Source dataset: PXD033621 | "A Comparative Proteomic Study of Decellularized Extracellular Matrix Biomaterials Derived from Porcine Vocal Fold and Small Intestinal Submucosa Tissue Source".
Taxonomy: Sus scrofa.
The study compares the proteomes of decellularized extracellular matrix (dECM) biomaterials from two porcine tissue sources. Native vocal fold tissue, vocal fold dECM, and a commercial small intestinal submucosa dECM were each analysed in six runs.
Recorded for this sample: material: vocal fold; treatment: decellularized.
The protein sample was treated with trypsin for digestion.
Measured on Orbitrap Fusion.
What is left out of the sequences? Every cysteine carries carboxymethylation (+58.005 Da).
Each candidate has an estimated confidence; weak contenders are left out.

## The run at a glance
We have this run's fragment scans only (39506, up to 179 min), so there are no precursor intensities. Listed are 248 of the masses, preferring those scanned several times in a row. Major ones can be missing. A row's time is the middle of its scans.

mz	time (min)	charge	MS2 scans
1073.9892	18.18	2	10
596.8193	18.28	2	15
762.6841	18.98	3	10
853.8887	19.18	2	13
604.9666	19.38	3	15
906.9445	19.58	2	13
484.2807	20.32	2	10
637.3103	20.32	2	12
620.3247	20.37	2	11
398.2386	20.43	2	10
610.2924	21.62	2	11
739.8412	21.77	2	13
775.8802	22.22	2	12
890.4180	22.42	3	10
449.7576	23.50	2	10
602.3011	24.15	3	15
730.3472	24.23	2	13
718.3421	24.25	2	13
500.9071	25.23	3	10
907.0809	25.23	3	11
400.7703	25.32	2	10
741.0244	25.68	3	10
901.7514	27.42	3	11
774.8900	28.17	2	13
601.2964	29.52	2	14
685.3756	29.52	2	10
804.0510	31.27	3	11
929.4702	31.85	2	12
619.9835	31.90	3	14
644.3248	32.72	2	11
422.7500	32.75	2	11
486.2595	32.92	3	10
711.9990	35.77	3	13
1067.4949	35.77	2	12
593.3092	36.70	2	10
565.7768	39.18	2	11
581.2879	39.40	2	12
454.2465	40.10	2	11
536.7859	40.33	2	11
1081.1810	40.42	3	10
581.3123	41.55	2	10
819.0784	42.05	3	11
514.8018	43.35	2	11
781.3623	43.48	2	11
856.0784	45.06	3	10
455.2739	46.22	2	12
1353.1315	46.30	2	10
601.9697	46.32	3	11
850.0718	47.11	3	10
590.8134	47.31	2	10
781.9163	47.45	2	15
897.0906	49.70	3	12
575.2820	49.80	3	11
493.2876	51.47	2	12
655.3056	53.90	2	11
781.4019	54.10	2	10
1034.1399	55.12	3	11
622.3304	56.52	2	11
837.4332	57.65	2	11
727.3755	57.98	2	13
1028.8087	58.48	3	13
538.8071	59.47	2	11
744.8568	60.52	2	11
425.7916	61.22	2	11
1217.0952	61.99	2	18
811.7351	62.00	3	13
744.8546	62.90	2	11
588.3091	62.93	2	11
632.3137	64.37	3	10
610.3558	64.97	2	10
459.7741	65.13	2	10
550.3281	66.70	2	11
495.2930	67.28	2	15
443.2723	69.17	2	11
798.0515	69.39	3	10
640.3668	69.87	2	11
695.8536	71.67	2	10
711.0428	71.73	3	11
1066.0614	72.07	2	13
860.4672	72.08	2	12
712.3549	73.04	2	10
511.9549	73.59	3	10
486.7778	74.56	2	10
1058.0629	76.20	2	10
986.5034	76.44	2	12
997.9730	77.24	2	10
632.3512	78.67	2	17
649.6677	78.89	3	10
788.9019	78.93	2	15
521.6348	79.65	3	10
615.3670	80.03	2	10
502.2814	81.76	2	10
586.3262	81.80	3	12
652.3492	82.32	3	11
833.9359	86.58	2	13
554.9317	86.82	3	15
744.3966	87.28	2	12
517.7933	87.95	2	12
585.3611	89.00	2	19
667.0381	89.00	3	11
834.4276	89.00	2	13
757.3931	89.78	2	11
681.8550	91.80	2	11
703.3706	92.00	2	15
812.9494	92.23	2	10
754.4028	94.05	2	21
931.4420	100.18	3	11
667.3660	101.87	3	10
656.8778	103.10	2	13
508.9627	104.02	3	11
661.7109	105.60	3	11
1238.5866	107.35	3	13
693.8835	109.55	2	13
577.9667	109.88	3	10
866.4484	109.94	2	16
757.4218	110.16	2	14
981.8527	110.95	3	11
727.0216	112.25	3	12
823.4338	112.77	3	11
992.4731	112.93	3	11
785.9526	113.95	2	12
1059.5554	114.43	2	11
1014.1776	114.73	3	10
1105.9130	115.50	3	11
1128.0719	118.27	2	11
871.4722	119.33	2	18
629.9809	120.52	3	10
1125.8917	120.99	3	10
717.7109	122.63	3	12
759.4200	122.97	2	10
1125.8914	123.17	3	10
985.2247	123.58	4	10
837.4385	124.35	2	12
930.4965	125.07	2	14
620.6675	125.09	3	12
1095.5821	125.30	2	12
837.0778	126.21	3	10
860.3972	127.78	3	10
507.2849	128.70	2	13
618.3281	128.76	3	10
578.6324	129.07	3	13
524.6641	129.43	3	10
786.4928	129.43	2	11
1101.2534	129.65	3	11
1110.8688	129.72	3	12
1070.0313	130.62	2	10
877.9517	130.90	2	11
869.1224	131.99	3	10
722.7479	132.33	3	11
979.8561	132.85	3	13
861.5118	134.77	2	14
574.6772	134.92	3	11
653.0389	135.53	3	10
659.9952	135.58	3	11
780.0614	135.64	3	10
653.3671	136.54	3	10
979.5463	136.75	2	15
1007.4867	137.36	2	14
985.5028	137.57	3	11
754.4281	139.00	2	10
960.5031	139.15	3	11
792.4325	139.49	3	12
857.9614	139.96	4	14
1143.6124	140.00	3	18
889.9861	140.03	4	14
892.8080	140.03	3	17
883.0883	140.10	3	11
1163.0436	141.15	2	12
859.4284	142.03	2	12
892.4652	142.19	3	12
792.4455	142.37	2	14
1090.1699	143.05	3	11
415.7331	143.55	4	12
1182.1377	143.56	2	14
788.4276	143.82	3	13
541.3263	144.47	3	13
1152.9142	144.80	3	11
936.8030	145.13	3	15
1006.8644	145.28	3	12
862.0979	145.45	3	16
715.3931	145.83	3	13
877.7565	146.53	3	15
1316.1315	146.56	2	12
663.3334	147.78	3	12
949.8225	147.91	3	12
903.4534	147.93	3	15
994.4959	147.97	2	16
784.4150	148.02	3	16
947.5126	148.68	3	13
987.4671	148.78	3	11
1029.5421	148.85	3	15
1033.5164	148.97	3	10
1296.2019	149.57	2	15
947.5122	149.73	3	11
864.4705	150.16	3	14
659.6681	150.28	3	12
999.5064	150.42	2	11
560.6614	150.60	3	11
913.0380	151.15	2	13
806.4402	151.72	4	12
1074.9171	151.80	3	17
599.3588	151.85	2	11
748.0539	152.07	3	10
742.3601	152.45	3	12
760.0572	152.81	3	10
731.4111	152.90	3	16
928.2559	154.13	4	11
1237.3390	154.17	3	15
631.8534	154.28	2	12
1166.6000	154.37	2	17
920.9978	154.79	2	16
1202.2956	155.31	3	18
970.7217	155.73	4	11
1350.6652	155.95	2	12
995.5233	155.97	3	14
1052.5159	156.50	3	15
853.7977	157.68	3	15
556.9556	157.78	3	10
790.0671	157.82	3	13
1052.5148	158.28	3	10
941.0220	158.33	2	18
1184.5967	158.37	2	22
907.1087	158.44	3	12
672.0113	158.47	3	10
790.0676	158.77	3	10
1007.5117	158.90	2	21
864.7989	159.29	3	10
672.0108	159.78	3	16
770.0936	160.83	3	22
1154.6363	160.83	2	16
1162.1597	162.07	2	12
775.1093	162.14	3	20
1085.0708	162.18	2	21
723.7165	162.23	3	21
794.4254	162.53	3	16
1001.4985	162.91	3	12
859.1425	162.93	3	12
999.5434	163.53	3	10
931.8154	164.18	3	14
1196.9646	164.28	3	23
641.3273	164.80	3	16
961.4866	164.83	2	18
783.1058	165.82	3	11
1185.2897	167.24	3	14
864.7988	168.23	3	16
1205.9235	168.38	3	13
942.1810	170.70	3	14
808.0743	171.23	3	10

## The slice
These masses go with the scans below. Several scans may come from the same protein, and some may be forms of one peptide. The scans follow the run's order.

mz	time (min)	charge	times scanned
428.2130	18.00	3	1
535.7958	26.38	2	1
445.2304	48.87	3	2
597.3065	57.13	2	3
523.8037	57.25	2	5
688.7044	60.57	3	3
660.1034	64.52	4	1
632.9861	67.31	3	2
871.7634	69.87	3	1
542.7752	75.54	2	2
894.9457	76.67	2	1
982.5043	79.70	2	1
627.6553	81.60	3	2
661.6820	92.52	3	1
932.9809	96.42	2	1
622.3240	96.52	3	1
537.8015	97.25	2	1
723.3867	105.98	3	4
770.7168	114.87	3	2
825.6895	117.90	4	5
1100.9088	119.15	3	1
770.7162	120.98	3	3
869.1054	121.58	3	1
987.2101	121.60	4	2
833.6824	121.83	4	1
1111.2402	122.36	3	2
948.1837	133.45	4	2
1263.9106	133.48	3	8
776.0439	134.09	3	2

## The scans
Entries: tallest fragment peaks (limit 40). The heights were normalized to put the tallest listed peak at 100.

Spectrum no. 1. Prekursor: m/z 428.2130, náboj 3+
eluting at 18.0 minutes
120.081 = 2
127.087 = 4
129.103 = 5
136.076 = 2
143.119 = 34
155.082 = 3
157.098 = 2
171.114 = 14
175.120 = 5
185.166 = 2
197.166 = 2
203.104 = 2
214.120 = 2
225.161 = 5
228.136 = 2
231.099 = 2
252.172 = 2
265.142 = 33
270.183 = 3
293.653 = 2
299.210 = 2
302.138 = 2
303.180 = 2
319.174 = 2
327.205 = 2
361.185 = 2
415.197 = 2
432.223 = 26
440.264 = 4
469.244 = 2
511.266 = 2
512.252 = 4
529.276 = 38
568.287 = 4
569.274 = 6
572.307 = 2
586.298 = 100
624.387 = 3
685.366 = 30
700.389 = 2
Proposed sequence: no reliable match

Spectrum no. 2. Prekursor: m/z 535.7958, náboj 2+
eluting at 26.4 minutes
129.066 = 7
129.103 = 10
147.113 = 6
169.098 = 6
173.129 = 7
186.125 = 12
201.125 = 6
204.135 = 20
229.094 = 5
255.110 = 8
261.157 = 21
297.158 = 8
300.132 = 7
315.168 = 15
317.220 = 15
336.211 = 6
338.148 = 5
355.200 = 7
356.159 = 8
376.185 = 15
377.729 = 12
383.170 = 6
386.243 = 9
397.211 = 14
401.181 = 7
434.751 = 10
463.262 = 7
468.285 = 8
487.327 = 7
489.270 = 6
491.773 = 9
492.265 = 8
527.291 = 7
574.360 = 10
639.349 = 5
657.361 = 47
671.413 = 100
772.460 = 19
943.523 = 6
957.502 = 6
Proposed sequence: ISNVPAIN[Deamidated]NK (prob. 95%)
Fragment assignments: {"147.113": "y1", "261.157": "y2", "376.185": "y3", "489.270": "y4", "657.361": "y6", "957.502": "y9", "201.125": "b2", "315.168": "b3", "129.103": "y1-H2O", "297.158": "b3-H2O", "397.211": "b4-NH3", "173.129": "a2", "527.291": "precursor-NH3^2"}

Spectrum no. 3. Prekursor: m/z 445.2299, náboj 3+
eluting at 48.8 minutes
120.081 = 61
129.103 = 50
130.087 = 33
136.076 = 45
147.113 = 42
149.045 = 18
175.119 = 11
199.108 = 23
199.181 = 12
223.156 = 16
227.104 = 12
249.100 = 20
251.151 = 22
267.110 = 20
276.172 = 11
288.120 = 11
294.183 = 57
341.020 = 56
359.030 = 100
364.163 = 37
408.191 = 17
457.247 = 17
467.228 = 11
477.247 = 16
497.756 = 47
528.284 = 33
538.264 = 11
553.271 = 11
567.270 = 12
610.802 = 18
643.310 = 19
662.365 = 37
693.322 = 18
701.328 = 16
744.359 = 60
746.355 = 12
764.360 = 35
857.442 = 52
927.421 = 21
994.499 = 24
Proposed sequence: IPEHLTDAYFK (prob. 99%)
Fragment assignments: {"147.113": "y1", "294.183": "y2", "457.247": "y3", "528.284": "y4", "643.310": "y5", "744.359": "y6", "857.442": "y7", "994.499": "y8", "497.756": "y8^2", "610.802": "y10^2", "477.247": "b4", "129.103": "y1-H2O", "130.087": "y1-NH3", "276.172": "y2-H2O", "553.271": "y9-H2O^2", "199.108": "PE-CO internal", "223.156": "HL-CO internal", "227.104": "PE internal", "249.100": "EH-H2O internal", "251.151": "HL internal", "267.110": "EH internal", "288.120": "TDA internal", "364.163": "PEH internal", "467.228": "HLTD internal", "693.322": "PEHLTD internal", "120.081": "immonium F", "136.076": "immonium Y"}

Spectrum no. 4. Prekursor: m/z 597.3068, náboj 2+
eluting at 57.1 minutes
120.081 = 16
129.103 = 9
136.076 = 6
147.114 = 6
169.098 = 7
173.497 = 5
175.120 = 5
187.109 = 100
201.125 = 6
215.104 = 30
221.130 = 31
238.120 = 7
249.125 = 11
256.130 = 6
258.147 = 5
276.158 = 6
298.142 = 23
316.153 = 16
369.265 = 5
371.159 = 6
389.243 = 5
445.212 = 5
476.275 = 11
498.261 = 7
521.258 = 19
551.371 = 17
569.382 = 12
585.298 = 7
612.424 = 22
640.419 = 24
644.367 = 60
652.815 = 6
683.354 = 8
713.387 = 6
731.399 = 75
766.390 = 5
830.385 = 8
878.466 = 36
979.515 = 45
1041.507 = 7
Proposed sequence: DVTFSPASIEK (prob. 99%)
Fragment assignments: {"147.114": "y1", "276.158": "y2", "389.243": "y3", "476.275": "y4", "644.367": "y6", "731.399": "y7", "878.466": "y8", "979.515": "y9", "215.104": "b2", "316.153": "b3", "129.103": "y1-H2O", "258.147": "y2-H2O", "713.387": "y7-H2O", "298.142": "b3-H2O", "445.212": "b4-H2O", "187.109": "a2", "169.098": "PA internal", "201.125": "VT internal", "221.130": "TF-CO internal", "238.120": "SPA-H2O internal", "249.125": "TF internal", "256.130": "SPA internal", "498.261": "PASIE internal", "120.081": "immonium F"}

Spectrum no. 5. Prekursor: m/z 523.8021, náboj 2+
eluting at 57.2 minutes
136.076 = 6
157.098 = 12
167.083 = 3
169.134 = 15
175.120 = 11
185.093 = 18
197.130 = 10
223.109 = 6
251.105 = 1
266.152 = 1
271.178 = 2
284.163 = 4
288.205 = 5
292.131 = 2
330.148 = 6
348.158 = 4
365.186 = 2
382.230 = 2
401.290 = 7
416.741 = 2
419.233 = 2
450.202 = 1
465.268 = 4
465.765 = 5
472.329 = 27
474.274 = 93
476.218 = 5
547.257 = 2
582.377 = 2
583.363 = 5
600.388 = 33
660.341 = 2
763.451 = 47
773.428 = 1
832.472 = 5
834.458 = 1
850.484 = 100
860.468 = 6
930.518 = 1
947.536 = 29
Proposed sequence: VPSYQALLR (prob. 99%)
Fragment assignments: {"175.120": "y1", "288.205": "y2", "401.290": "y3", "472.329": "y4", "600.388": "y5", "763.451": "y6", "382.230": "y6^2", "850.484": "y7", "947.536": "y8", "474.274": "y8^2", "197.130": "b2", "284.163": "b3", "271.178": "y2-NH3", "583.363": "y5-NH3", "832.472": "y7-H2O", "416.741": "y7-H2O^2", "930.518": "y8-NH3", "465.268": "y8-H2O^2", "266.152": "b3-H2O", "169.134": "a2", "157.098": "PS-CO internal", "167.083": "PS-H2O internal", "185.093": "PS internal", "223.109": "SY-CO internal", "251.105": "SY internal", "292.131": "YQ internal", "330.148": "PSY-H2O internal", "348.158": "PSY internal", "450.202": "SYQA internal", "476.218": "PSYQ internal", "547.257": "PSYQA internal", "660.341": "PSYQAL internal", "136.076": "immonium Y"}

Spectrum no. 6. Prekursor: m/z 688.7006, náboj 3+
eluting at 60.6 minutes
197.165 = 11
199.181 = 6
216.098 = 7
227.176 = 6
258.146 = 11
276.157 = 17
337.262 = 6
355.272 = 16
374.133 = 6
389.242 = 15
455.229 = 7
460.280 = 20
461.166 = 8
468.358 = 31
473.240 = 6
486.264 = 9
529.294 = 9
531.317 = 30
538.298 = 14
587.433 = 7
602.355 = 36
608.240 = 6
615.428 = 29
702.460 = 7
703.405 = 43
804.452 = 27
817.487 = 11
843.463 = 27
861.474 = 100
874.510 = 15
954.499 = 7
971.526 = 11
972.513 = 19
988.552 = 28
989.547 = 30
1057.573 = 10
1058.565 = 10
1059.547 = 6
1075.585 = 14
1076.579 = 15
Proposed sequence: KLLLFSDGNSQGTTAAAIEK (prob. 99%)
Fragment assignments: {"276.157": "y2", "389.242": "y3", "460.280": "y4", "531.317": "y5", "602.355": "y6", "703.405": "y7", "804.452": "y8", "861.474": "y9", "355.272": "b3", "468.358": "b4", "615.428": "b5", "702.460": "b6", "817.487": "b7", "874.510": "b8", "988.552": "b9", "1075.585": "b10", "538.298": "b10^2", "258.146": "y2-H2O", "843.463": "y9-H2O", "972.513": "y10-NH3", "1059.547": "y11-NH3", "337.262": "b3-H2O", "971.526": "b9-NH3", "486.264": "b9-NH3^2", "1057.573": "b10-H2O", "1058.565": "b10-NH3", "529.294": "b10-H2O^2", "587.433": "a5", "199.181": "LL-CO internal", "216.098": "SQ internal", "227.176": "LL internal", "374.133": "SDGN internal", "989.547": "b9+i", "1076.579": "b10+i"}

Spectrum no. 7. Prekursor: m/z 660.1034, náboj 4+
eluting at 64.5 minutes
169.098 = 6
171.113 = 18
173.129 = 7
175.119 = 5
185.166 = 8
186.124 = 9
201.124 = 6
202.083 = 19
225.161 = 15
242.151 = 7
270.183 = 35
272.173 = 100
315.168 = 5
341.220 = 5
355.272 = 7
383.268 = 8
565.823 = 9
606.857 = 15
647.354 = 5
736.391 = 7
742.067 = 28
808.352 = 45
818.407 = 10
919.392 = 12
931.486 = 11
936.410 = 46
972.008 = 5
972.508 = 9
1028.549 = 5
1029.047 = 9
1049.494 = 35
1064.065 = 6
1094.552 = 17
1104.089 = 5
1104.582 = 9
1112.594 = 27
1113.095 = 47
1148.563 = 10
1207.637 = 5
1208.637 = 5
Proposed sequence: ISNVPAINNKLEHLYLNNNSIEK (prob. 99%)
Fragment assignments: {"818.407": "y7", "931.486": "y8", "1094.552": "y9", "1207.637": "y10", "972.008": "y16^2", "1028.549": "y17^2", "1064.065": "y18^2", "1112.594": "y19^2", "742.067": "y19^3", "201.124": "b2", "315.168": "b3", "1104.089": "y19-NH3^2", "173.129": "a2", "972.508": "y16^2+i", "1029.047": "y17^2+i", "1104.582": "y19-NH3^2+i", "1113.095": "y19^2+i", "1208.637": "y10+i"}

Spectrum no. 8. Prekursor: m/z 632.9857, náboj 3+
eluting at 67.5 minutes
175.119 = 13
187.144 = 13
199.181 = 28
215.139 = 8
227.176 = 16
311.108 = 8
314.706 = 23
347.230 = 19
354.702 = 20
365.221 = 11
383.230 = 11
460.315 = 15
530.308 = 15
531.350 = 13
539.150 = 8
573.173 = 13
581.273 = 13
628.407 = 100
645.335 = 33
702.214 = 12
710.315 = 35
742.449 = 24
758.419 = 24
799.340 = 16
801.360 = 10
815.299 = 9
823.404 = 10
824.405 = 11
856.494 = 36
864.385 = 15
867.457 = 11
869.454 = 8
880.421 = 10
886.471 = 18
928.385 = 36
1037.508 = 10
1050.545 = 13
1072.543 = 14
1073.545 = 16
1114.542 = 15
Proposed sequence: ILYM[Oxidation]M[Oxidation]DEINNPALTVK (prob. 99%)
Fragment assignments: {"347.230": "y3", "460.315": "y4", "531.350": "y5", "628.407": "y6", "314.706": "y6^2", "742.449": "y7", "856.494": "y8", "227.176": "b2", "799.340": "b6", "928.385": "b7", "864.385": "b7-CH4SO", "199.181": "a2", "187.144": "LT-CO internal", "215.139": "LT internal", "311.108": "YM[Oxidation] internal", "383.230": "PALT internal", "539.150": "M[Oxidation]M[Oxidation]DE internal", "573.173": "YM[Oxidation]M[Oxidation]D internal"}
Probable co-eluting peptide: HADSVAELGEQIDNLQR (3+), giving y1 175.119, y4 530.308, b6 581.273, y5 645.335, b7 710.315, y6 758.419, b8 823.404, b9 880.421, y9 1072.543

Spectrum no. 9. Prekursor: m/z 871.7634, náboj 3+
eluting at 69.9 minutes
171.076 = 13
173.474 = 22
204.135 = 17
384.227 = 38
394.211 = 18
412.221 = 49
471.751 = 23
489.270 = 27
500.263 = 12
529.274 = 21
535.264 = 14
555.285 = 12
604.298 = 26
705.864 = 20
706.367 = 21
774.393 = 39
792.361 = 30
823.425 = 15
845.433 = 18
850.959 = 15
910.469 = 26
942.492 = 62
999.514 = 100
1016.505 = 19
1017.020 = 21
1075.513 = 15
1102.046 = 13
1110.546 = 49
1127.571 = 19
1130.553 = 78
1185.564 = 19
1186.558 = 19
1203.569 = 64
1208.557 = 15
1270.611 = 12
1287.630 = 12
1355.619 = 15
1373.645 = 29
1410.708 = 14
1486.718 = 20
Proposed sequence: GPSGLP[Oxidation]GPP[Oxidation]GPP[Oxidation]GSP[Oxidation]GIQGPAGLDGLDGK (prob. 30%)
Fragment assignments: {"204.135": "y2", "489.270": "y5", "604.298": "y6", "774.393": "y8", "845.433": "y9", "942.492": "y10", "471.751": "y10^2", "999.514": "y11", "500.263": "y11^2", "1127.571": "y12", "1410.708": "y15", "705.864": "y15^2", "1016.505": "y22^2", "412.221": "b5", "1203.569": "b14", "1373.645": "b16", "1486.718": "b17", "1110.546": "y12-NH3", "555.285": "y12-H2O^2", "394.211": "b5-H2O", "1185.564": "b14-H2O", "1355.619": "b16-H2O", "384.227": "a5", "171.076": "P[Oxidation]G internal", "706.367": "y15^2+i", "1186.558": "b14-H2O+i"}

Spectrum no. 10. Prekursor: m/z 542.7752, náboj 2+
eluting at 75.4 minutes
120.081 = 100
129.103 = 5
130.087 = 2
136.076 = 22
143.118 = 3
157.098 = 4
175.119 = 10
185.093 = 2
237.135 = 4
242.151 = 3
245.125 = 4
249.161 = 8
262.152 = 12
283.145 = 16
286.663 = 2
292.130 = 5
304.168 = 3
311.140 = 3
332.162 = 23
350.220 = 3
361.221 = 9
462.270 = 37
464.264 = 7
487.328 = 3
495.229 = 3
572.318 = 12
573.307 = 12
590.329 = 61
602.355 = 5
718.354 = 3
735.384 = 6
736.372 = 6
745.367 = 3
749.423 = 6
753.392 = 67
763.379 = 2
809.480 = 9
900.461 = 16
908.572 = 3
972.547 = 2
Proposed sequence: [Formyl]-GVFYQTVSR (prob. 90%)
Fragment assignments: {"175.119": "y1", "262.152": "y2", "361.221": "y3", "462.270": "y4", "590.329": "y5", "753.392": "y6", "900.461": "y7", "185.093": "b2", "332.162": "b3", "495.229": "b4", "245.125": "y2-NH3", "572.318": "y5-H2O", "573.307": "y5-NH3", "286.663": "y5-H2O^2", "735.384": "y6-H2O", "736.372": "y6-NH3", "157.098": "a2", "304.168": "a3", "283.145": "FY-CO internal", "292.130": "YQ internal", "311.140": "FY internal", "120.081": "immonium F", "136.076": "immonium Y"}

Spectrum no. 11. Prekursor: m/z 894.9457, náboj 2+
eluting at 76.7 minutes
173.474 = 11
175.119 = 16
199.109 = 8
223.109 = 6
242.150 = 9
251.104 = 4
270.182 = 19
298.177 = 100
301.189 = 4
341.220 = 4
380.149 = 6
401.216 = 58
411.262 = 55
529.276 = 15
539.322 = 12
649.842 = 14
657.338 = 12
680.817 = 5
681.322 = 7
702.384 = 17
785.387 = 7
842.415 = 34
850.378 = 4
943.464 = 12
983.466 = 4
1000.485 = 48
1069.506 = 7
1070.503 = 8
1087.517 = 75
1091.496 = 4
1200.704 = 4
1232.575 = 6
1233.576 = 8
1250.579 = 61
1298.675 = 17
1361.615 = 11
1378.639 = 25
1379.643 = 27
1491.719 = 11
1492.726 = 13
Proposed sequence: [Formyl]-VAVLQYSGTGQQQPER (prob. 90%)
Fragment assignments: {"175.119": "y1", "401.216": "y3", "529.276": "y4", "657.338": "y5", "785.387": "y6", "842.415": "y7", "943.464": "y8", "1000.485": "y9", "1087.517": "y10", "1250.579": "y11", "1378.639": "y12", "1491.719": "y13", "199.109": "b2", "298.177": "b3", "411.262": "b4", "539.322": "b5", "702.384": "b6", "983.466": "y9-NH3", "1069.506": "y10-H2O", "1232.575": "y11-H2O", "1361.615": "y12-NH3", "680.817": "y12-H2O^2", "270.182": "a3", "223.109": "YS-CO internal", "242.150": "LQ internal", "251.104": "YS internal", "341.220": "VLQ internal", "681.322": "y12-H2O^2+i", "1070.503": "y10-H2O+i", "1233.576": "y11-H2O+i", "1379.643": "y12+i", "1492.726": "y13+i"}

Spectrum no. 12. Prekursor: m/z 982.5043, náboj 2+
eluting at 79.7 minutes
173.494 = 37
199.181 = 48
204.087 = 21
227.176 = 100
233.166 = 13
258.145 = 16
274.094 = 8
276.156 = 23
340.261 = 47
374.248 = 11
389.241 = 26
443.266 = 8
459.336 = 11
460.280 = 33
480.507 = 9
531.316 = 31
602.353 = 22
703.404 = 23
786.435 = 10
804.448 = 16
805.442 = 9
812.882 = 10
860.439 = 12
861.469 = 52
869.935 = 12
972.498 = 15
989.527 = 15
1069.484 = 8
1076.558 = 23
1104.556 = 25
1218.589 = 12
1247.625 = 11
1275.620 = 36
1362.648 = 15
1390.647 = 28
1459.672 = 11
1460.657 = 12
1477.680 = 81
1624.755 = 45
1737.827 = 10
Against scan 6, this peptide measures about 100.09 Da lighter. The peaks in common include scan 6's y2, y3, y4, y5, y6, y7, y8 and y9.
Proposed sequence: LLLFSDGNS[Formyl]QGTTAAAIEK (prob. 85%)
Fragment assignments: {"276.156": "y2", "389.241": "y3", "460.280": "y4", "531.316": "y5", "602.353": "y6", "703.404": "y7", "804.448": "y8", "861.469": "y9", "989.527": "y10", "1104.556": "y11", "1218.589": "y12", "1275.620": "y13", "1390.647": "y14", "1477.680": "y15", "1624.755": "y16", "812.882": "y16^2", "1737.827": "y17", "227.176": "b2", "340.261": "b3", "1362.648": "b13", "258.145": "y2-H2O", "786.435": "y8-H2O", "972.498": "y10-NH3", "1459.672": "y15-H2O", "1460.657": "y15-NH3", "199.181": "a2", "374.248": "LLF internal"}

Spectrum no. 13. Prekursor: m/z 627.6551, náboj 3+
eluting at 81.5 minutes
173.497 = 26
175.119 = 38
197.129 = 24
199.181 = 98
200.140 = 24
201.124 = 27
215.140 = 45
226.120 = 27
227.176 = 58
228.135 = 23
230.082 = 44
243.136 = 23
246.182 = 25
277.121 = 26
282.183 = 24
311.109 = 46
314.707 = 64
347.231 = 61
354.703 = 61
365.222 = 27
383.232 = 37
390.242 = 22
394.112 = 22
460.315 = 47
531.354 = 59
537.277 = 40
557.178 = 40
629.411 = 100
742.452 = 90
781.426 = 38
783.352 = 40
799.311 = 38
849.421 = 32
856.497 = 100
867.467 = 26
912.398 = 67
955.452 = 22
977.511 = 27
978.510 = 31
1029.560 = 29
Against scan 8, this peptide measures about 15.99 Da lighter. Recurring here: scan 8's b2, y3, y4, y5, y6^2, y7 and y8. Shifted by that mass: scan 8's b6 to 783.352, b7 to 912.398.
Proposed sequence: ILYM[Oxidation]MDEINNPALTVK (prob. 85%) or ILYMM[Oxidation]DEINNPALTVK (prob. 15%)
The peaks do not settle the modification site.
Fragment assignments for the leading candidate: {"246.182": "y2", "347.231": "y3", "460.315": "y4", "531.354": "y5", "314.707": "y6^2", "742.452": "y7", "856.497": "y8", "227.176": "b2", "390.242": "b3", "537.277": "b4", "783.352": "b6", "912.398": "b7", "199.181": "a2", "197.129": "LT-H2O internal", "200.140": "IN-CO internal", "201.124": "TV internal", "215.140": "LT internal", "228.135": "IN internal", "243.136": "EI internal", "282.183": "PAL internal", "311.109": "YM[Oxidation] internal", "383.232": "PALT internal", "394.112": "M[Oxidation]MD internal", "557.178": "YM[Oxidation]MD internal"}

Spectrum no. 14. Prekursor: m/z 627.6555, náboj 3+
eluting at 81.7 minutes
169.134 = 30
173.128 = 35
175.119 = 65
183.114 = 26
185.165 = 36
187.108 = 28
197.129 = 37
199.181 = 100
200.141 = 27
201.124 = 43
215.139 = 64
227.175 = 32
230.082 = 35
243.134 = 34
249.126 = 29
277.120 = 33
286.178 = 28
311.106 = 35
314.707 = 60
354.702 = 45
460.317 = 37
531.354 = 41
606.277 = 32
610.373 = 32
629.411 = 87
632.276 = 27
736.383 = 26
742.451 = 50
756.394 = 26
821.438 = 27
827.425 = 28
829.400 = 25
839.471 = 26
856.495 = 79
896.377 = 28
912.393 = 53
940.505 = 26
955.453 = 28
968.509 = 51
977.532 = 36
Same precursor as scan 13 and at about the same time. Recurring here: that scan's b2, b7, y4, y5, y6^2, y7 and y8.
Proposed sequence: ILYM[Oxidation]MDEINNPALTVK (prob. 50%) or ILYMM[Oxidation]DEINNPALTVK (prob. 35%)
The peaks do not settle the modification site.
Fragment assignments for the leading candidate: {"460.317": "y4", "531.354": "y5", "314.707": "y6^2", "742.451": "y7", "856.495": "y8", "227.175": "b2", "912.393": "b7", "839.471": "y8-NH3", "199.181": "a2", "286.178": "ALT internal"}

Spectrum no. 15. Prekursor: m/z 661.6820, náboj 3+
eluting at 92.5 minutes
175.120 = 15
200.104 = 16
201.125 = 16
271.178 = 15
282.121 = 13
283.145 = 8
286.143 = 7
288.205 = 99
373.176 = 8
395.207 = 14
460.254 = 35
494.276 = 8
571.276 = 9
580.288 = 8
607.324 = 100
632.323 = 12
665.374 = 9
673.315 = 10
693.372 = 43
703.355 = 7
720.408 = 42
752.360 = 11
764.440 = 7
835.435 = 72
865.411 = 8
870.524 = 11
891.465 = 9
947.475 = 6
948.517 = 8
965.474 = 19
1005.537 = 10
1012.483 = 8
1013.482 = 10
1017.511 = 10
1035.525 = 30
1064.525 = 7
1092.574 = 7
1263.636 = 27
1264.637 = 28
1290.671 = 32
Proposed sequence: AGAVGSHLPTSGLDIFGDLR (prob. 99%)
Fragment assignments: {"175.120": "y1", "288.205": "y2", "460.254": "y4", "607.324": "y5", "720.408": "y6", "835.435": "y7", "948.517": "y8", "1005.537": "y9", "1092.574": "y10", "1290.671": "y12", "200.104": "b3", "580.288": "b7", "693.372": "b8", "891.465": "b10", "1035.525": "b12", "1263.636": "b14", "632.323": "b14^2", "271.178": "y2-NH3", "1017.511": "b12-H2O", "665.374": "a8", "282.121": "GSH internal", "286.143": "PTS internal", "373.176": "SGLD internal", "395.207": "GSHL internal", "571.276": "PTSGLD internal", "1264.637": "b14+i"}

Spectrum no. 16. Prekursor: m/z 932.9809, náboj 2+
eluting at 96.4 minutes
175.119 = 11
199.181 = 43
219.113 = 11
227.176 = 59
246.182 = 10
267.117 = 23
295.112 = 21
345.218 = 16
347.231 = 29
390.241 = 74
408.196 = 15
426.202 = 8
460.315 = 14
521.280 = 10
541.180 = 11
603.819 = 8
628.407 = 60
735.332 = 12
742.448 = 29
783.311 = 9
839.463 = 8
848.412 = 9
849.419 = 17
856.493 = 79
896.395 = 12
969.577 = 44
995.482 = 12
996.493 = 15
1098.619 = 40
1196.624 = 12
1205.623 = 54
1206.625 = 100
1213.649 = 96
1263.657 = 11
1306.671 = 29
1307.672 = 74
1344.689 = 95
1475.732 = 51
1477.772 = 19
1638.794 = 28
Against scan 13, this peptide measures about 16.00 Da lighter. Recurring here: scan 13's b2, b3, y2, y3, y4, y7 and y8. Moved by the same mass: scan 13's b4 to 521.280, b7 to 896.395.
Proposed sequence: ILYMMDEINNPALTVK (prob. 99%)
Fragment assignments: {"246.182": "y2", "347.231": "y3", "460.315": "y4", "628.407": "y6", "742.448": "y7", "856.493": "y8", "969.577": "y9", "1098.619": "y10", "1213.649": "y11", "1344.689": "y12", "1475.732": "y13", "1638.794": "y14", "227.176": "b2", "390.241": "b3", "521.280": "b4", "896.395": "b7", "839.463": "y8-NH3", "1196.624": "y11-NH3", "199.181": "a2", "267.117": "YM-CO internal", "295.112": "YM internal", "408.196": "LYM internal", "541.180": "YMMD internal"}

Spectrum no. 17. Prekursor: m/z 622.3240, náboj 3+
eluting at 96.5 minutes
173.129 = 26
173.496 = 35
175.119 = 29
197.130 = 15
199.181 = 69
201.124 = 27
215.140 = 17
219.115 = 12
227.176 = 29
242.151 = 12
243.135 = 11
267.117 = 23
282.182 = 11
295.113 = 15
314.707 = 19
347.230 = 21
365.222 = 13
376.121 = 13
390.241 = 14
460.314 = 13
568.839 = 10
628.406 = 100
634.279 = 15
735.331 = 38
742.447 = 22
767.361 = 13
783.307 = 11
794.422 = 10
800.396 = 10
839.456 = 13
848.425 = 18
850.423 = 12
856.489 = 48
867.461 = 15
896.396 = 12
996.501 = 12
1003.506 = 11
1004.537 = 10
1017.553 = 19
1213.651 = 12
The same neutral mass as scan 16, in a different charge state and at about the same time. Recurring here: that scan's b3, b7, y3, y4, y6, y7, y8 and y11.
Proposed sequence: ILYMMDEINNPALTVK (prob. 99%)
Fragment assignments: {"347.230": "y3", "460.314": "y4", "628.406": "y6", "314.707": "y6^2", "742.447": "y7", "856.489": "y8", "1213.651": "y11", "227.176": "b2", "390.241": "b3", "896.396": "b7", "199.181": "a2", "173.129": "TV-CO internal", "197.130": "LT-H2O internal", "201.124": "TV internal", "215.140": "LT internal", "243.135": "EI internal", "267.117": "YM-CO internal", "282.182": "PAL internal", "295.113": "YM internal", "376.121": "MDE internal"}

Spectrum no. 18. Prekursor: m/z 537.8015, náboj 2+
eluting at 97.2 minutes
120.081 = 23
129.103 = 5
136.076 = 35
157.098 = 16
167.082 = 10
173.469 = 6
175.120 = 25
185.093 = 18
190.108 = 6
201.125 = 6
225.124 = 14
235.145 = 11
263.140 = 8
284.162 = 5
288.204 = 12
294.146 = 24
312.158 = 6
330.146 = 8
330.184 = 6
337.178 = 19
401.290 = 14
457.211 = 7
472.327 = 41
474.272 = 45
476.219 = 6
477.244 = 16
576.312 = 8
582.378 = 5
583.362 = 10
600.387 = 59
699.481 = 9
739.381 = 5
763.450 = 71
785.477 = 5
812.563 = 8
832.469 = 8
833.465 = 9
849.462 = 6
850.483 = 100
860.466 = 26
Compared with scan 5, the neutral mass is about 28.00 Da heavier. Shared peaks include that scan's y1, y2, y3, y4, y5, y6, y7 and y8^2. Shifted by that mass: scan 5's b2 to 225.124, b3 to 312.158.
Proposed sequence: [Formyl]-VPSYQALLR (prob. 90%)
Fragment assignments: {"175.120": "y1", "288.204": "y2", "401.290": "y3", "472.327": "y4", "600.387": "y5", "763.450": "y6", "850.483": "y7", "474.272": "y8^2", "225.124": "b2", "312.158": "b3", "583.362": "y5-NH3", "832.469": "y7-H2O", "294.146": "b3-H2O", "457.211": "b4-H2O", "284.162": "a3", "157.098": "PS-CO internal", "167.082": "PS-H2O internal", "185.093": "PS internal", "476.219": "PSYQ internal", "136.076": "immonium Y"}

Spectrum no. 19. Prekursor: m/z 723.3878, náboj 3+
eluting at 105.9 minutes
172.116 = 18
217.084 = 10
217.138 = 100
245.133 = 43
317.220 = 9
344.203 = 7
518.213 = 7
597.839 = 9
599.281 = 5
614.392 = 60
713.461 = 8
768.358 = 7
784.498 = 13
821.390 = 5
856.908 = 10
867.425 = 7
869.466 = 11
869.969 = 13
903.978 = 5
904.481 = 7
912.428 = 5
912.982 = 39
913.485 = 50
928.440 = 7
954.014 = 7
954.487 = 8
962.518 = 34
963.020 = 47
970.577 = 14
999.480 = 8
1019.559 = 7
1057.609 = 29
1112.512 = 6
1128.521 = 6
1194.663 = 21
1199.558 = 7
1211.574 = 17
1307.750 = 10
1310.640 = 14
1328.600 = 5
Proposed sequence: MLVSSEDVLHSWAVPSLGLK (prob. 99%)
Fragment assignments: {"317.220": "y3", "614.392": "y6", "713.461": "y7", "784.498": "y8", "970.577": "y9", "1057.609": "y10", "1194.663": "y11", "597.839": "y11^2", "1307.750": "y12", "869.466": "y16^2", "912.982": "y17^2", "962.518": "y18^2", "245.133": "b2", "344.203": "b3", "903.978": "y17-H2O^2", "904.481": "y17-NH3^2", "954.014": "y18-NH3^2", "217.138": "a2", "869.969": "y16^2+i", "913.485": "y17^2+i", "963.020": "y18^2+i"}
Probable co-eluting peptide: SEIQAALEEAEASLEHEEGK (3+), giving b2 217.084, y5 599.281, y8 928.440, y9 999.480, y10 1128.521, y11 1199.558, y12 1328.600

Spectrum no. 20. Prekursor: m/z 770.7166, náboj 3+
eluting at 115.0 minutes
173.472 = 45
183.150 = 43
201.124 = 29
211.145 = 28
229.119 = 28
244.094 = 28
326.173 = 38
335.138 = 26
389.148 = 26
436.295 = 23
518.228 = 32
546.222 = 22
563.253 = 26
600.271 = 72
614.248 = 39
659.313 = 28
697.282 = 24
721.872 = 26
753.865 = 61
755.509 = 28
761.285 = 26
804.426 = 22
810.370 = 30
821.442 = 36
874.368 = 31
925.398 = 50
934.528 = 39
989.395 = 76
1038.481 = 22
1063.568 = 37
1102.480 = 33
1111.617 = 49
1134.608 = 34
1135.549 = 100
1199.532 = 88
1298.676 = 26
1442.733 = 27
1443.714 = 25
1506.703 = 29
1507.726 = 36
Proposed sequence: LDGNYLKPPIPLDLM[Oxidation]MCFR (prob. 95%)
Fragment assignments: {"614.248": "y4", "761.285": "y5", "874.368": "y6", "989.395": "y7", "1102.480": "y8", "1199.532": "y9", "600.271": "y9^2", "1506.703": "y12", "753.865": "y12^2", "229.119": "b2", "563.253": "b5", "804.426": "b7", "1111.617": "b10", "697.282": "y5-CH4SO", "810.370": "y6-CH4SO", "925.398": "y7-CH4SO", "1038.481": "y8-CH4SO", "1442.733": "y12-CH4SO", "546.222": "b5-NH3", "659.313": "b6-NH3", "201.124": "a2", "183.150": "PI-CO internal", "211.145": "PI internal", "326.173": "PLD internal", "335.138": "GNY internal", "436.295": "LKPP internal"}
Probable co-eluting peptide: ENYAELLDDAFLK (2+), giving b2 244.094, y7 821.442, y8 934.528, y9 1063.568, y10 1134.608

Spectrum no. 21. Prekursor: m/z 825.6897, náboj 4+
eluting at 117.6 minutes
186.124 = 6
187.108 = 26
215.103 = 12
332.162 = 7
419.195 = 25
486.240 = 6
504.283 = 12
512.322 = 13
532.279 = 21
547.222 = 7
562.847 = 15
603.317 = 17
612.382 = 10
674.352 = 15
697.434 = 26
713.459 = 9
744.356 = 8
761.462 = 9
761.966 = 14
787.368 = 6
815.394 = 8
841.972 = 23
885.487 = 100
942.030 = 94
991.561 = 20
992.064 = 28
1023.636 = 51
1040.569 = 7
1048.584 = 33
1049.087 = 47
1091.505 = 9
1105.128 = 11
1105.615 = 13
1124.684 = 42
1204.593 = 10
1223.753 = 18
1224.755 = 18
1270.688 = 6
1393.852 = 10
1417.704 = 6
Proposed sequence: DVFGLAASSDQLNVISCQGLVTPGRPGISLVK (prob. 99%)
Fragment assignments: {"713.459": "y7", "1023.636": "y10", "512.322": "y10^2", "1124.684": "y11", "562.847": "y11^2", "1223.753": "y12", "612.382": "y12^2", "1393.852": "y14", "697.434": "y14^2", "761.462": "y15^2", "841.972": "y16^2", "885.487": "y17^2", "942.030": "y18^2", "991.561": "y19^2", "1048.584": "y20^2", "1105.128": "y21^2", "215.103": "b2", "419.195": "b4", "532.279": "b5", "603.317": "b6", "674.352": "b7", "1091.505": "b11", "1204.593": "b12", "1417.704": "b14", "187.108": "a2", "504.283": "a5", "761.966": "y15^2+i", "992.064": "y19^2+i", "1049.087": "y20^2+i", "1224.755": "y12+i"}

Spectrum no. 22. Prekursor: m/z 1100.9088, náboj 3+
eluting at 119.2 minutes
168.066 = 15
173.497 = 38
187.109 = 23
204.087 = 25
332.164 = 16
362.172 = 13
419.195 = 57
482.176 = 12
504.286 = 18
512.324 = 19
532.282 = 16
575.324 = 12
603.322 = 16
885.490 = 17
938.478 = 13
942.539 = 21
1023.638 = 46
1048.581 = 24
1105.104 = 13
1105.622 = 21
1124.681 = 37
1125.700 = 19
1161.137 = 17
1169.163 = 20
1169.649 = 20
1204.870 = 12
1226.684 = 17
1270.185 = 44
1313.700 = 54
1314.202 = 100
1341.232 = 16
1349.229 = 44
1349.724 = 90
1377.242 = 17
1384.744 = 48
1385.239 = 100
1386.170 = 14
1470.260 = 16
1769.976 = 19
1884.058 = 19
Proposed sequence: DVFGLAASSDQLNVISCQGLVTPGRPGISLVK at M+1 (prob. 75%) or DVFGLAASSDQLN[Deamidated]VISCQGLVTPGRPGISLVK (prob. 10%)
Fragment assignments for the leading candidate: {"1023.638": "y10", "512.324": "y10^2", "1124.681": "y11", "1769.976": "y17", "885.490": "y17^2", "1048.581": "y20^2", "1169.163": "y22^2", "1226.684": "y23^2", "1270.185": "y24^2", "1313.700": "y25^2", "1349.229": "y26^2", "1384.744": "y27^2", "362.172": "b3", "419.195": "b4", "532.282": "b5", "603.322": "b6", "187.109": "a2", "504.286": "a5", "575.324": "a6", "1314.202": "y25^2+i", "1349.724": "y26^2+i", "1385.239": "y27^2+i"}

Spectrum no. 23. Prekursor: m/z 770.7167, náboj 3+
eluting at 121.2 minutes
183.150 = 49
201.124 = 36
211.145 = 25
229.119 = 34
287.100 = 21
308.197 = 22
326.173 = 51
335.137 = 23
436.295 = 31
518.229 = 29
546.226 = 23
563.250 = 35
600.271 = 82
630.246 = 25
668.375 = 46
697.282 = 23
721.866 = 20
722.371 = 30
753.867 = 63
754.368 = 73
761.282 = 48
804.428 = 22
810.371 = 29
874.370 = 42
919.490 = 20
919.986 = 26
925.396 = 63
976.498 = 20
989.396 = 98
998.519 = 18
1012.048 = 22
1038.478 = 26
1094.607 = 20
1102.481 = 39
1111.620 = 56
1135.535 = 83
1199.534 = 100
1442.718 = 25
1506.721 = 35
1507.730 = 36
Same precursor as scan 20, but 6 min later. A modification may sit on another residue here, which would move the fragments between the two sites. The peaks in common include that scan's y5, y6, y7, y8, y9, y9^2, y12 and y12^2.
Proposed sequence: LDGNYLKPPIPLDLMM[Oxidation]CFR (prob. 95%)
Fragment assignments: {"630.246": "y4", "761.282": "y5", "874.370": "y6", "989.396": "y7", "1102.481": "y8", "1199.534": "y9", "600.271": "y9^2", "1506.721": "y12", "753.867": "y12^2", "229.119": "b2", "563.250": "b5", "804.428": "b7", "1111.620": "b10", "697.282": "y5-CH4SO", "810.371": "y6-CH4SO", "925.396": "y7-CH4SO", "1038.478": "y8-CH4SO", "1135.535": "y9-CH4SO", "1442.718": "y12-CH4SO", "721.866": "y12-CH4SO^2", "546.226": "b5-NH3", "1094.607": "b10-NH3", "201.124": "a2", "183.150": "PI-CO internal", "211.145": "PI internal", "287.100": "DGN internal", "308.197": "PPI internal", "326.173": "PLD internal", "335.137": "GNY internal", "436.295": "LKPP internal", "722.371": "y12-CH4SO^2+i", "754.368": "y12^2+i", "1507.730": "y12+i"}

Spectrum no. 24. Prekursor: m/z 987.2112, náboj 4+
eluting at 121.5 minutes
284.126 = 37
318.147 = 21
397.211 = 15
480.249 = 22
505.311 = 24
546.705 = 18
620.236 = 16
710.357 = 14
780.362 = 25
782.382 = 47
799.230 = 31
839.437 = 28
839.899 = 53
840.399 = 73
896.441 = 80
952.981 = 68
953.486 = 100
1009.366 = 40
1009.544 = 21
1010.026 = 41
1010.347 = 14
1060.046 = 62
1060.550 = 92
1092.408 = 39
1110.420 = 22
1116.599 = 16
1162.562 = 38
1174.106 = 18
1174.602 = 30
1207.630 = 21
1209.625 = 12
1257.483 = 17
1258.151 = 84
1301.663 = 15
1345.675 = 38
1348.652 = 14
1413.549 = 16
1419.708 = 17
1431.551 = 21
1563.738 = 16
Proposed sequence: CPDYTCPITFSSPADITILLDGSASVGSHNFDTTKR (prob. 95%)
Fragment assignments: {"505.311": "y4", "1162.562": "y10", "1348.652": "y12", "1419.708": "y13", "710.357": "y13^2", "1563.738": "y15", "782.382": "y15^2", "839.899": "y16^2", "896.441": "y17^2", "952.981": "y18^2", "1060.046": "y20^2", "1116.599": "y21^2", "1174.106": "y22^2", "1209.625": "y23^2", "1258.151": "y24^2", "1301.663": "y25^2", "799.230": "b6", "1009.366": "b8", "1110.420": "b9", "1257.483": "b10", "1431.551": "b12", "1092.408": "b9-H2O", "1413.549": "b12-H2O", "284.126": "PAD internal", "397.211": "PADI internal", "840.399": "y16^2+i", "953.486": "y18^2+i", "1060.550": "y20^2+i", "1174.602": "y22^2+i"}

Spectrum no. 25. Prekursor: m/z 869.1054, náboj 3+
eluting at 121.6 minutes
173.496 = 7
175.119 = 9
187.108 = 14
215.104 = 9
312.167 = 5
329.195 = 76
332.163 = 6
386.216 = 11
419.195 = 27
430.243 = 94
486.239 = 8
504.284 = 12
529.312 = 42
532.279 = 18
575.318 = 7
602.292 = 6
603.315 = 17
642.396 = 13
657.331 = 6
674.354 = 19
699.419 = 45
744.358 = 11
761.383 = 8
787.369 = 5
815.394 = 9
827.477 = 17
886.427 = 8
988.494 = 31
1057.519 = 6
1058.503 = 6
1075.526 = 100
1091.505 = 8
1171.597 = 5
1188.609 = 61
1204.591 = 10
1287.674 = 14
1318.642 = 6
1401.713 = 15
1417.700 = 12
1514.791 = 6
Against scan 21, the neutral mass is about 694.44 Da lighter. The peaks in common include scan 21's b2, b4, b5, b6, b7, b11, b12 and b14. Shifted by that mass: that scan's y10 to 329.195 (y3 here), y11 to 430.243 (y4 here), y12 to 529.312 (y5 here), y14 to 699.419 (y7 here).
Proposed sequence: DVFGLAASSDQLNVISCQGLVTPGR (prob. 99%)
Fragment assignments: {"175.119": "y1", "329.195": "y3", "430.243": "y4", "529.312": "y5", "642.396": "y6", "699.419": "y7", "827.477": "y8", "988.494": "y9", "1075.526": "y10", "1188.609": "y11", "1287.674": "y12", "1401.713": "y13", "215.104": "b2", "419.195": "b4", "532.279": "b5", "603.315": "b6", "674.354": "b7", "761.383": "b8", "1091.505": "b11", "1204.591": "b12", "1318.642": "b13", "1417.700": "b14", "312.167": "y3-NH3", "486.239": "y9-NH3^2", "1057.519": "y10-H2O", "1058.503": "y10-NH3", "187.108": "a2", "504.284": "a5", "575.318": "a6"}

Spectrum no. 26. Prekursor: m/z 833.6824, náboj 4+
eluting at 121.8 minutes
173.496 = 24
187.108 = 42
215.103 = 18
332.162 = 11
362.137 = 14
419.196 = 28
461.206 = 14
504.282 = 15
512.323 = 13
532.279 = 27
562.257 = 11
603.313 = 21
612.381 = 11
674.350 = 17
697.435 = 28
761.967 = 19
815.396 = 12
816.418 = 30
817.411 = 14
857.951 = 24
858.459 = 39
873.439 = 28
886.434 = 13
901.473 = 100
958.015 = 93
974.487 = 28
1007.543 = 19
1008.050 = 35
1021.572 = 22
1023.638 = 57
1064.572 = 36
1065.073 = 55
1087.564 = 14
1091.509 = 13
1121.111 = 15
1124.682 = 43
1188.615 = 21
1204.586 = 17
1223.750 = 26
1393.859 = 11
Proposed sequence: DVFGLAASSDQLNVISCQGLVTP[Oxidation]GRP[Oxidation]GISLVK (prob. 30%)
Fragment assignments: {"857.951": "y16^2", "901.473": "y17^2", "958.015": "y18^2", "1007.543": "y19^2", "1064.572": "y20^2", "1121.111": "y21^2", "215.103": "b2", "419.196": "b4", "532.279": "b5", "603.313": "b6", "674.350": "b7", "1091.509": "b11", "1204.586": "b12", "187.108": "a2", "504.282": "a5", "362.137": "ISC internal", "461.206": "VISC internal", "858.459": "y16^2+i", "1008.050": "y19^2+i", "1065.073": "y20^2+i"}

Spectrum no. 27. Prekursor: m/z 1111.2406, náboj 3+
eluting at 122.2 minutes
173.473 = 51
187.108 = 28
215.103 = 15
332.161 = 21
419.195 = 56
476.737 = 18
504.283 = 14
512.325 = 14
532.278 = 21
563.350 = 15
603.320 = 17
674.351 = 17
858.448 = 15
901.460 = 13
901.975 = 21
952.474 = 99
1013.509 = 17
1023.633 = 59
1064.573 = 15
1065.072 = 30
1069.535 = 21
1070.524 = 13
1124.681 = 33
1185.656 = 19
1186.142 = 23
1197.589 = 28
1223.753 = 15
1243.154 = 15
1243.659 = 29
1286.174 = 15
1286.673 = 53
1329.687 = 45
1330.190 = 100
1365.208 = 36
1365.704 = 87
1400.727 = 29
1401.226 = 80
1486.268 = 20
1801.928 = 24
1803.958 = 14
Proposed sequence: DVFGLAASSDQLNVISCQGLVTP[Oxidation]GRP[Oxidation]GISLVK (prob. 30%)
Fragment assignments: {"1801.928": "y17", "901.460": "y17^2", "1064.573": "y20^2", "1286.174": "y24^2", "1329.687": "y25^2", "1365.208": "y26^2", "1400.727": "y27^2", "215.103": "b2", "419.195": "b4", "532.278": "b5", "603.320": "b6", "674.351": "b7", "187.108": "a2", "504.283": "a5", "1065.072": "y20^2+i", "1330.190": "y25^2+i", "1365.704": "y26^2+i", "1401.226": "y27^2+i"}

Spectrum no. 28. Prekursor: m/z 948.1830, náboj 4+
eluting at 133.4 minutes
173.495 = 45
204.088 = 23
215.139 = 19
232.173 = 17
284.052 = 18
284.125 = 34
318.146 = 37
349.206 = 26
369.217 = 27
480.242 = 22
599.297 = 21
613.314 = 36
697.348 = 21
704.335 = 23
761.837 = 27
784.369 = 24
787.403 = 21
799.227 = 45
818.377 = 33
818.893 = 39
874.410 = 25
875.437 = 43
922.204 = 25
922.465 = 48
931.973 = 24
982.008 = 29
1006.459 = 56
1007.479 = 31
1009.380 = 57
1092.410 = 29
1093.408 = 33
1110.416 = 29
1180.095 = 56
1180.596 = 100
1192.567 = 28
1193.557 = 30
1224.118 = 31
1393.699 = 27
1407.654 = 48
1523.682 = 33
Relative to scan 24, the neutral mass is about 156.11 Da lighter. Recurring here: scan 24's b6, b8 and b9. Moved by the same mass, divided by the ion's charge: scan 24's y4 to 349.206 (y3 here), y10 to 1006.459 (y9 here), y15 to 1407.654 (y14 here), y15^2 to 704.335 (y14^2 here), y16^2 to 761.837 (y15^2 here).
Proposed sequence: CPDYTCPITFSSPADITILLDGSASVGSHNFDTTK (prob. 90%)
Fragment assignments: {"349.206": "y3", "1006.459": "y9", "1192.567": "y11", "1407.654": "y14", "704.335": "y14^2", "761.837": "y15^2", "818.377": "y16^2", "982.008": "y19^2", "1180.095": "y23^2", "799.227": "b6", "1009.380": "b8", "1110.416": "b9", "922.465": "y18-H2O^2", "1092.410": "b9-H2O", "284.125": "PAD internal", "1093.408": "b9-H2O+i", "1180.596": "y23^2+i"}

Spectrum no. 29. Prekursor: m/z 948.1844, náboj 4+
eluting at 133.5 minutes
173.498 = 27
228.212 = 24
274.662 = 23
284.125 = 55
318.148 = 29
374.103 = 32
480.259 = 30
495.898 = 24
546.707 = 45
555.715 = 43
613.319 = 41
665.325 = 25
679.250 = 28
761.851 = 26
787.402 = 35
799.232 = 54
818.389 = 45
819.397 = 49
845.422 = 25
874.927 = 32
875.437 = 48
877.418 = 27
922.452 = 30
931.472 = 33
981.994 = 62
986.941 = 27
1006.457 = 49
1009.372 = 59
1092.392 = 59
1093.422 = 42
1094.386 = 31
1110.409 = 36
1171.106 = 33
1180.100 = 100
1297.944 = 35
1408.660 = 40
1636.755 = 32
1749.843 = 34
Same precursor as scan 28 and at about the same time. Recurring here: scan 28's b6, b8, b9, y9, y15^2, y16^2, y19^2 and y23^2.
Proposed sequence: CPDYTCPITFSSPADITILLDGSASVGSHNFDTTK (prob. 90%)
Fragment assignments: {"1006.457": "y9", "761.851": "y15^2", "818.389": "y16^2", "874.927": "y17^2", "931.472": "y18^2", "981.994": "y19^2", "1180.100": "y23^2", "374.103": "b3", "799.232": "b6", "1009.372": "b8", "1110.409": "b9", "922.452": "y18-H2O^2", "1171.106": "y23-H2O^2", "1092.392": "b9-H2O", "284.125": "PAD internal"}

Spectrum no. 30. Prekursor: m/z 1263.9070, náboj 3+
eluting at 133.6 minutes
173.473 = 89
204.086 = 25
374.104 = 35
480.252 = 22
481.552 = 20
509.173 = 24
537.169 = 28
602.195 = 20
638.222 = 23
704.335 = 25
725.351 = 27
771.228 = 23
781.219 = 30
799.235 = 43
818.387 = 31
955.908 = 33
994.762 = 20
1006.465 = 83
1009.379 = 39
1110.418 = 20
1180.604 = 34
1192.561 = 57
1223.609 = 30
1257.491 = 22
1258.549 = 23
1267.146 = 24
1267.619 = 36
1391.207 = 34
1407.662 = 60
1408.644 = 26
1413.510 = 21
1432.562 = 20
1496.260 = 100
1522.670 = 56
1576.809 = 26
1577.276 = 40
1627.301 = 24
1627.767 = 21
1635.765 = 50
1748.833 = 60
Same neutral mass as scan 28, in a different charge state and at about the same time. Recurring here: scan 28's b6, b8, b9, y9, y11, y14, y14^2 and y16^2.
Proposed sequence: CPDYTCPITFSSPADITILLDGSASVGSHNFDTTK (prob. 90%)
Fragment assignments: {"725.351": "y6", "1006.465": "y9", "1192.561": "y11", "1407.662": "y14", "704.335": "y14^2", "1522.670": "y15", "1635.765": "y16", "818.387": "y16^2", "1748.833": "y17", "1223.609": "y24^2", "1267.146": "y25^2", "1391.207": "y27^2", "1496.260": "y29^2", "1627.301": "y31^2", "374.104": "b3", "537.169": "b4", "638.222": "b5", "799.235": "b6", "1009.379": "b8", "1110.418": "b9", "1257.491": "b10", "781.219": "b6-H2O", "509.173": "a4"}

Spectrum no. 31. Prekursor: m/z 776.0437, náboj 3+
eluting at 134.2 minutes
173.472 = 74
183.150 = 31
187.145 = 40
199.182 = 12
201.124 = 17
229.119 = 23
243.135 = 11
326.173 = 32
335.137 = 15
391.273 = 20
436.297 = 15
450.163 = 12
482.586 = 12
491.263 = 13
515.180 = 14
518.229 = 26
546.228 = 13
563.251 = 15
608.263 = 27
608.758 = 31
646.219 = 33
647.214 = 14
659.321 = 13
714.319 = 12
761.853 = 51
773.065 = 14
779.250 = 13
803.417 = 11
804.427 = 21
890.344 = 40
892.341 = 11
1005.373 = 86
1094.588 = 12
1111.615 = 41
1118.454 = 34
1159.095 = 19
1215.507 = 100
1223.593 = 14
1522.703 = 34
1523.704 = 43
Relative to scan 23, this peptide measures about 15.98 Da heavier. The peaks in common include that scan's b2, b5, b7 and b10. Moved by the same mass, divided by the ion's charge: that scan's y6 to 890.344, y7 to 1005.373, y8 to 1118.454, y9 to 1215.507, y9^2 to 608.263.
Proposed sequence: LDGNYLKPPIPLDLM[Oxidation]M[Oxidation]CFR (prob. 90%)
Fragment assignments: {"890.344": "y6", "1005.373": "y7", "1118.454": "y8", "1215.507": "y9", "608.263": "y9^2", "1522.703": "y12", "761.853": "y12^2", "229.119": "b2", "563.251": "b5", "804.427": "b7", "1111.615": "b10", "546.228": "b5-NH3", "491.263": "b9-NH3^2", "1094.588": "b10-NH3", "201.124": "a2", "450.163": "DGNY internal", "1523.704": "y12+i"}

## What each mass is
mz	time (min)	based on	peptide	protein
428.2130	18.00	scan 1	unassigned	-
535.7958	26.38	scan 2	ISNVPAIN[Deamidated]NK	PRELP
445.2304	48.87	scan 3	IPEHLTDAYFK	RPL6
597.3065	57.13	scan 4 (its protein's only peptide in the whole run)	DVTFSPASIEK	MANF (rests on one peptide)
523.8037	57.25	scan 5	VPSYQALLR	Collagen alpha-1(VI) chain (A0A480QX91)
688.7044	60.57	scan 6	KLLLFSDGNSQGTTAAAIEK	Collagen alpha-1(VI) chain (A0A480QX91)
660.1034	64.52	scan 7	ISNVPAINNKLEHLYLNNNSIEK	PRELP
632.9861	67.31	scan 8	ILYM[Oxidation]M[Oxidation]DEINNPALTVK	MT-CO2
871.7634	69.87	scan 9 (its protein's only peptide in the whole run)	GPSGLP[Oxidation]GPP[Oxidation]GPP[Oxidation]GSP[Oxidation]GIQGPAGLDGLDGK (only a guess)	Collagen alpha-1(XVI) chain (A0A480HPV2), if the peptide is right (rests on one peptide)
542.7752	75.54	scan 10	[Formyl]-GVFYQTVSR	Collagen alpha-1(VI) chain (A0A480QX91)
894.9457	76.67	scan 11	[Formyl]-VAVLQYSGTGQQQPER	Collagen alpha-1(VI) chain (A0A480QX91)
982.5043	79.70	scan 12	LLLFSDGNS[Formyl]QGTTAAAIEK	Collagen alpha-1(VI) chain (A0A480QX91)
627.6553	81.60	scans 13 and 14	ILYM[Oxidation]MDEINNPALTVK (site uncertain)	MT-CO2
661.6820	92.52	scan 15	AGAVGSHLPTSGLDIFGDLR	Signal peptidase complex catalytic subunit SEC11 (A0A480QU32)
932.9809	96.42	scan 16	ILYMMDEINNPALTVK	MT-CO2
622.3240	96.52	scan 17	ILYMMDEINNPALTVK	MT-CO2
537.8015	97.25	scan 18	[Formyl]-VPSYQALLR	Collagen alpha-1(VI) chain (A0A480QX91)
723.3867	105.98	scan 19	MLVSSEDVLHSWAVPSLGLK	MT-CO2
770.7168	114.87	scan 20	LDGNYLKPPIPLDLM[Oxidation]MCFR	PRELP
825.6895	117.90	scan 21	DVFGLAASSDQLNVISCQGLVTPGRPGISLVK	Collagen alpha-1(VI) chain (A0A480QX91)
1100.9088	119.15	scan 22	DVFGLAASSDQLNVISCQGLVTPGRPGISLVK at M+1 (modification uncertain)	Collagen alpha-1(VI) chain (A0A480QX91)
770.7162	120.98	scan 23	LDGNYLKPPIPLDLMM[Oxidation]CFR	PRELP
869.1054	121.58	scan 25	DVFGLAASSDQLNVISCQGLVTPGR	Collagen alpha-1(VI) chain (A0A480QX91)
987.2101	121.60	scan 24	CPDYTCPITFSSPADITILLDGSASVGSHNFDTTKR	Collagen alpha-1(VI) chain (A0A480QX91)
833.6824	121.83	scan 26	DVFGLAASSDQLNVISCQGLVTP[Oxidation]GRP[Oxidation]GISLVK (only a guess)	Collagen alpha-1(VI) chain (A0A480QX91), if the peptide is right
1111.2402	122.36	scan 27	DVFGLAASSDQLNVISCQGLVTP[Oxidation]GRP[Oxidation]GISLVK (only a guess)	Collagen alpha-1(VI) chain (A0A480QX91), if the peptide is right
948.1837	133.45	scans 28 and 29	CPDYTCPITFSSPADITILLDGSASVGSHNFDTTK	Collagen alpha-1(VI) chain (A0A480QX91)
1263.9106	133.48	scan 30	CPDYTCPITFSSPADITILLDGSASVGSHNFDTTK	Collagen alpha-1(VI) chain (A0A480QX91)
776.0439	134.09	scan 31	LDGNYLKPPIPLDLM[Oxidation]M[Oxidation]CFR	PRELP

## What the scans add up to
- Scans 2, 7, 20, 23 and 31: 3 peptides of Proline and arginine rich end leucine rich repeat protein (PRELP, A0A8D0N186). These scans cover residues 345-367 and 399-417 of its 424 residues.
- Scans 5, 6, 10, 11, 12, 18, 21, 22, 24, 25, 28, 29 and 30: 9 peptides of Collagen alpha-1(VI) chain (A0A480QX91). These scans cover residues 880-911, 936-971, 994-1009, 1059-1078 and 1127-1144 of its 1149 residues. Scans 26 and 27 may belong here too.
- Scans 8, 13, 14, 16, 17 and 19: 2 peptides of Cytochrome c oxidase subunit 2 (MT-CO2, P50667). These scans cover residues 83-98 and 152-171 of its 228 residues.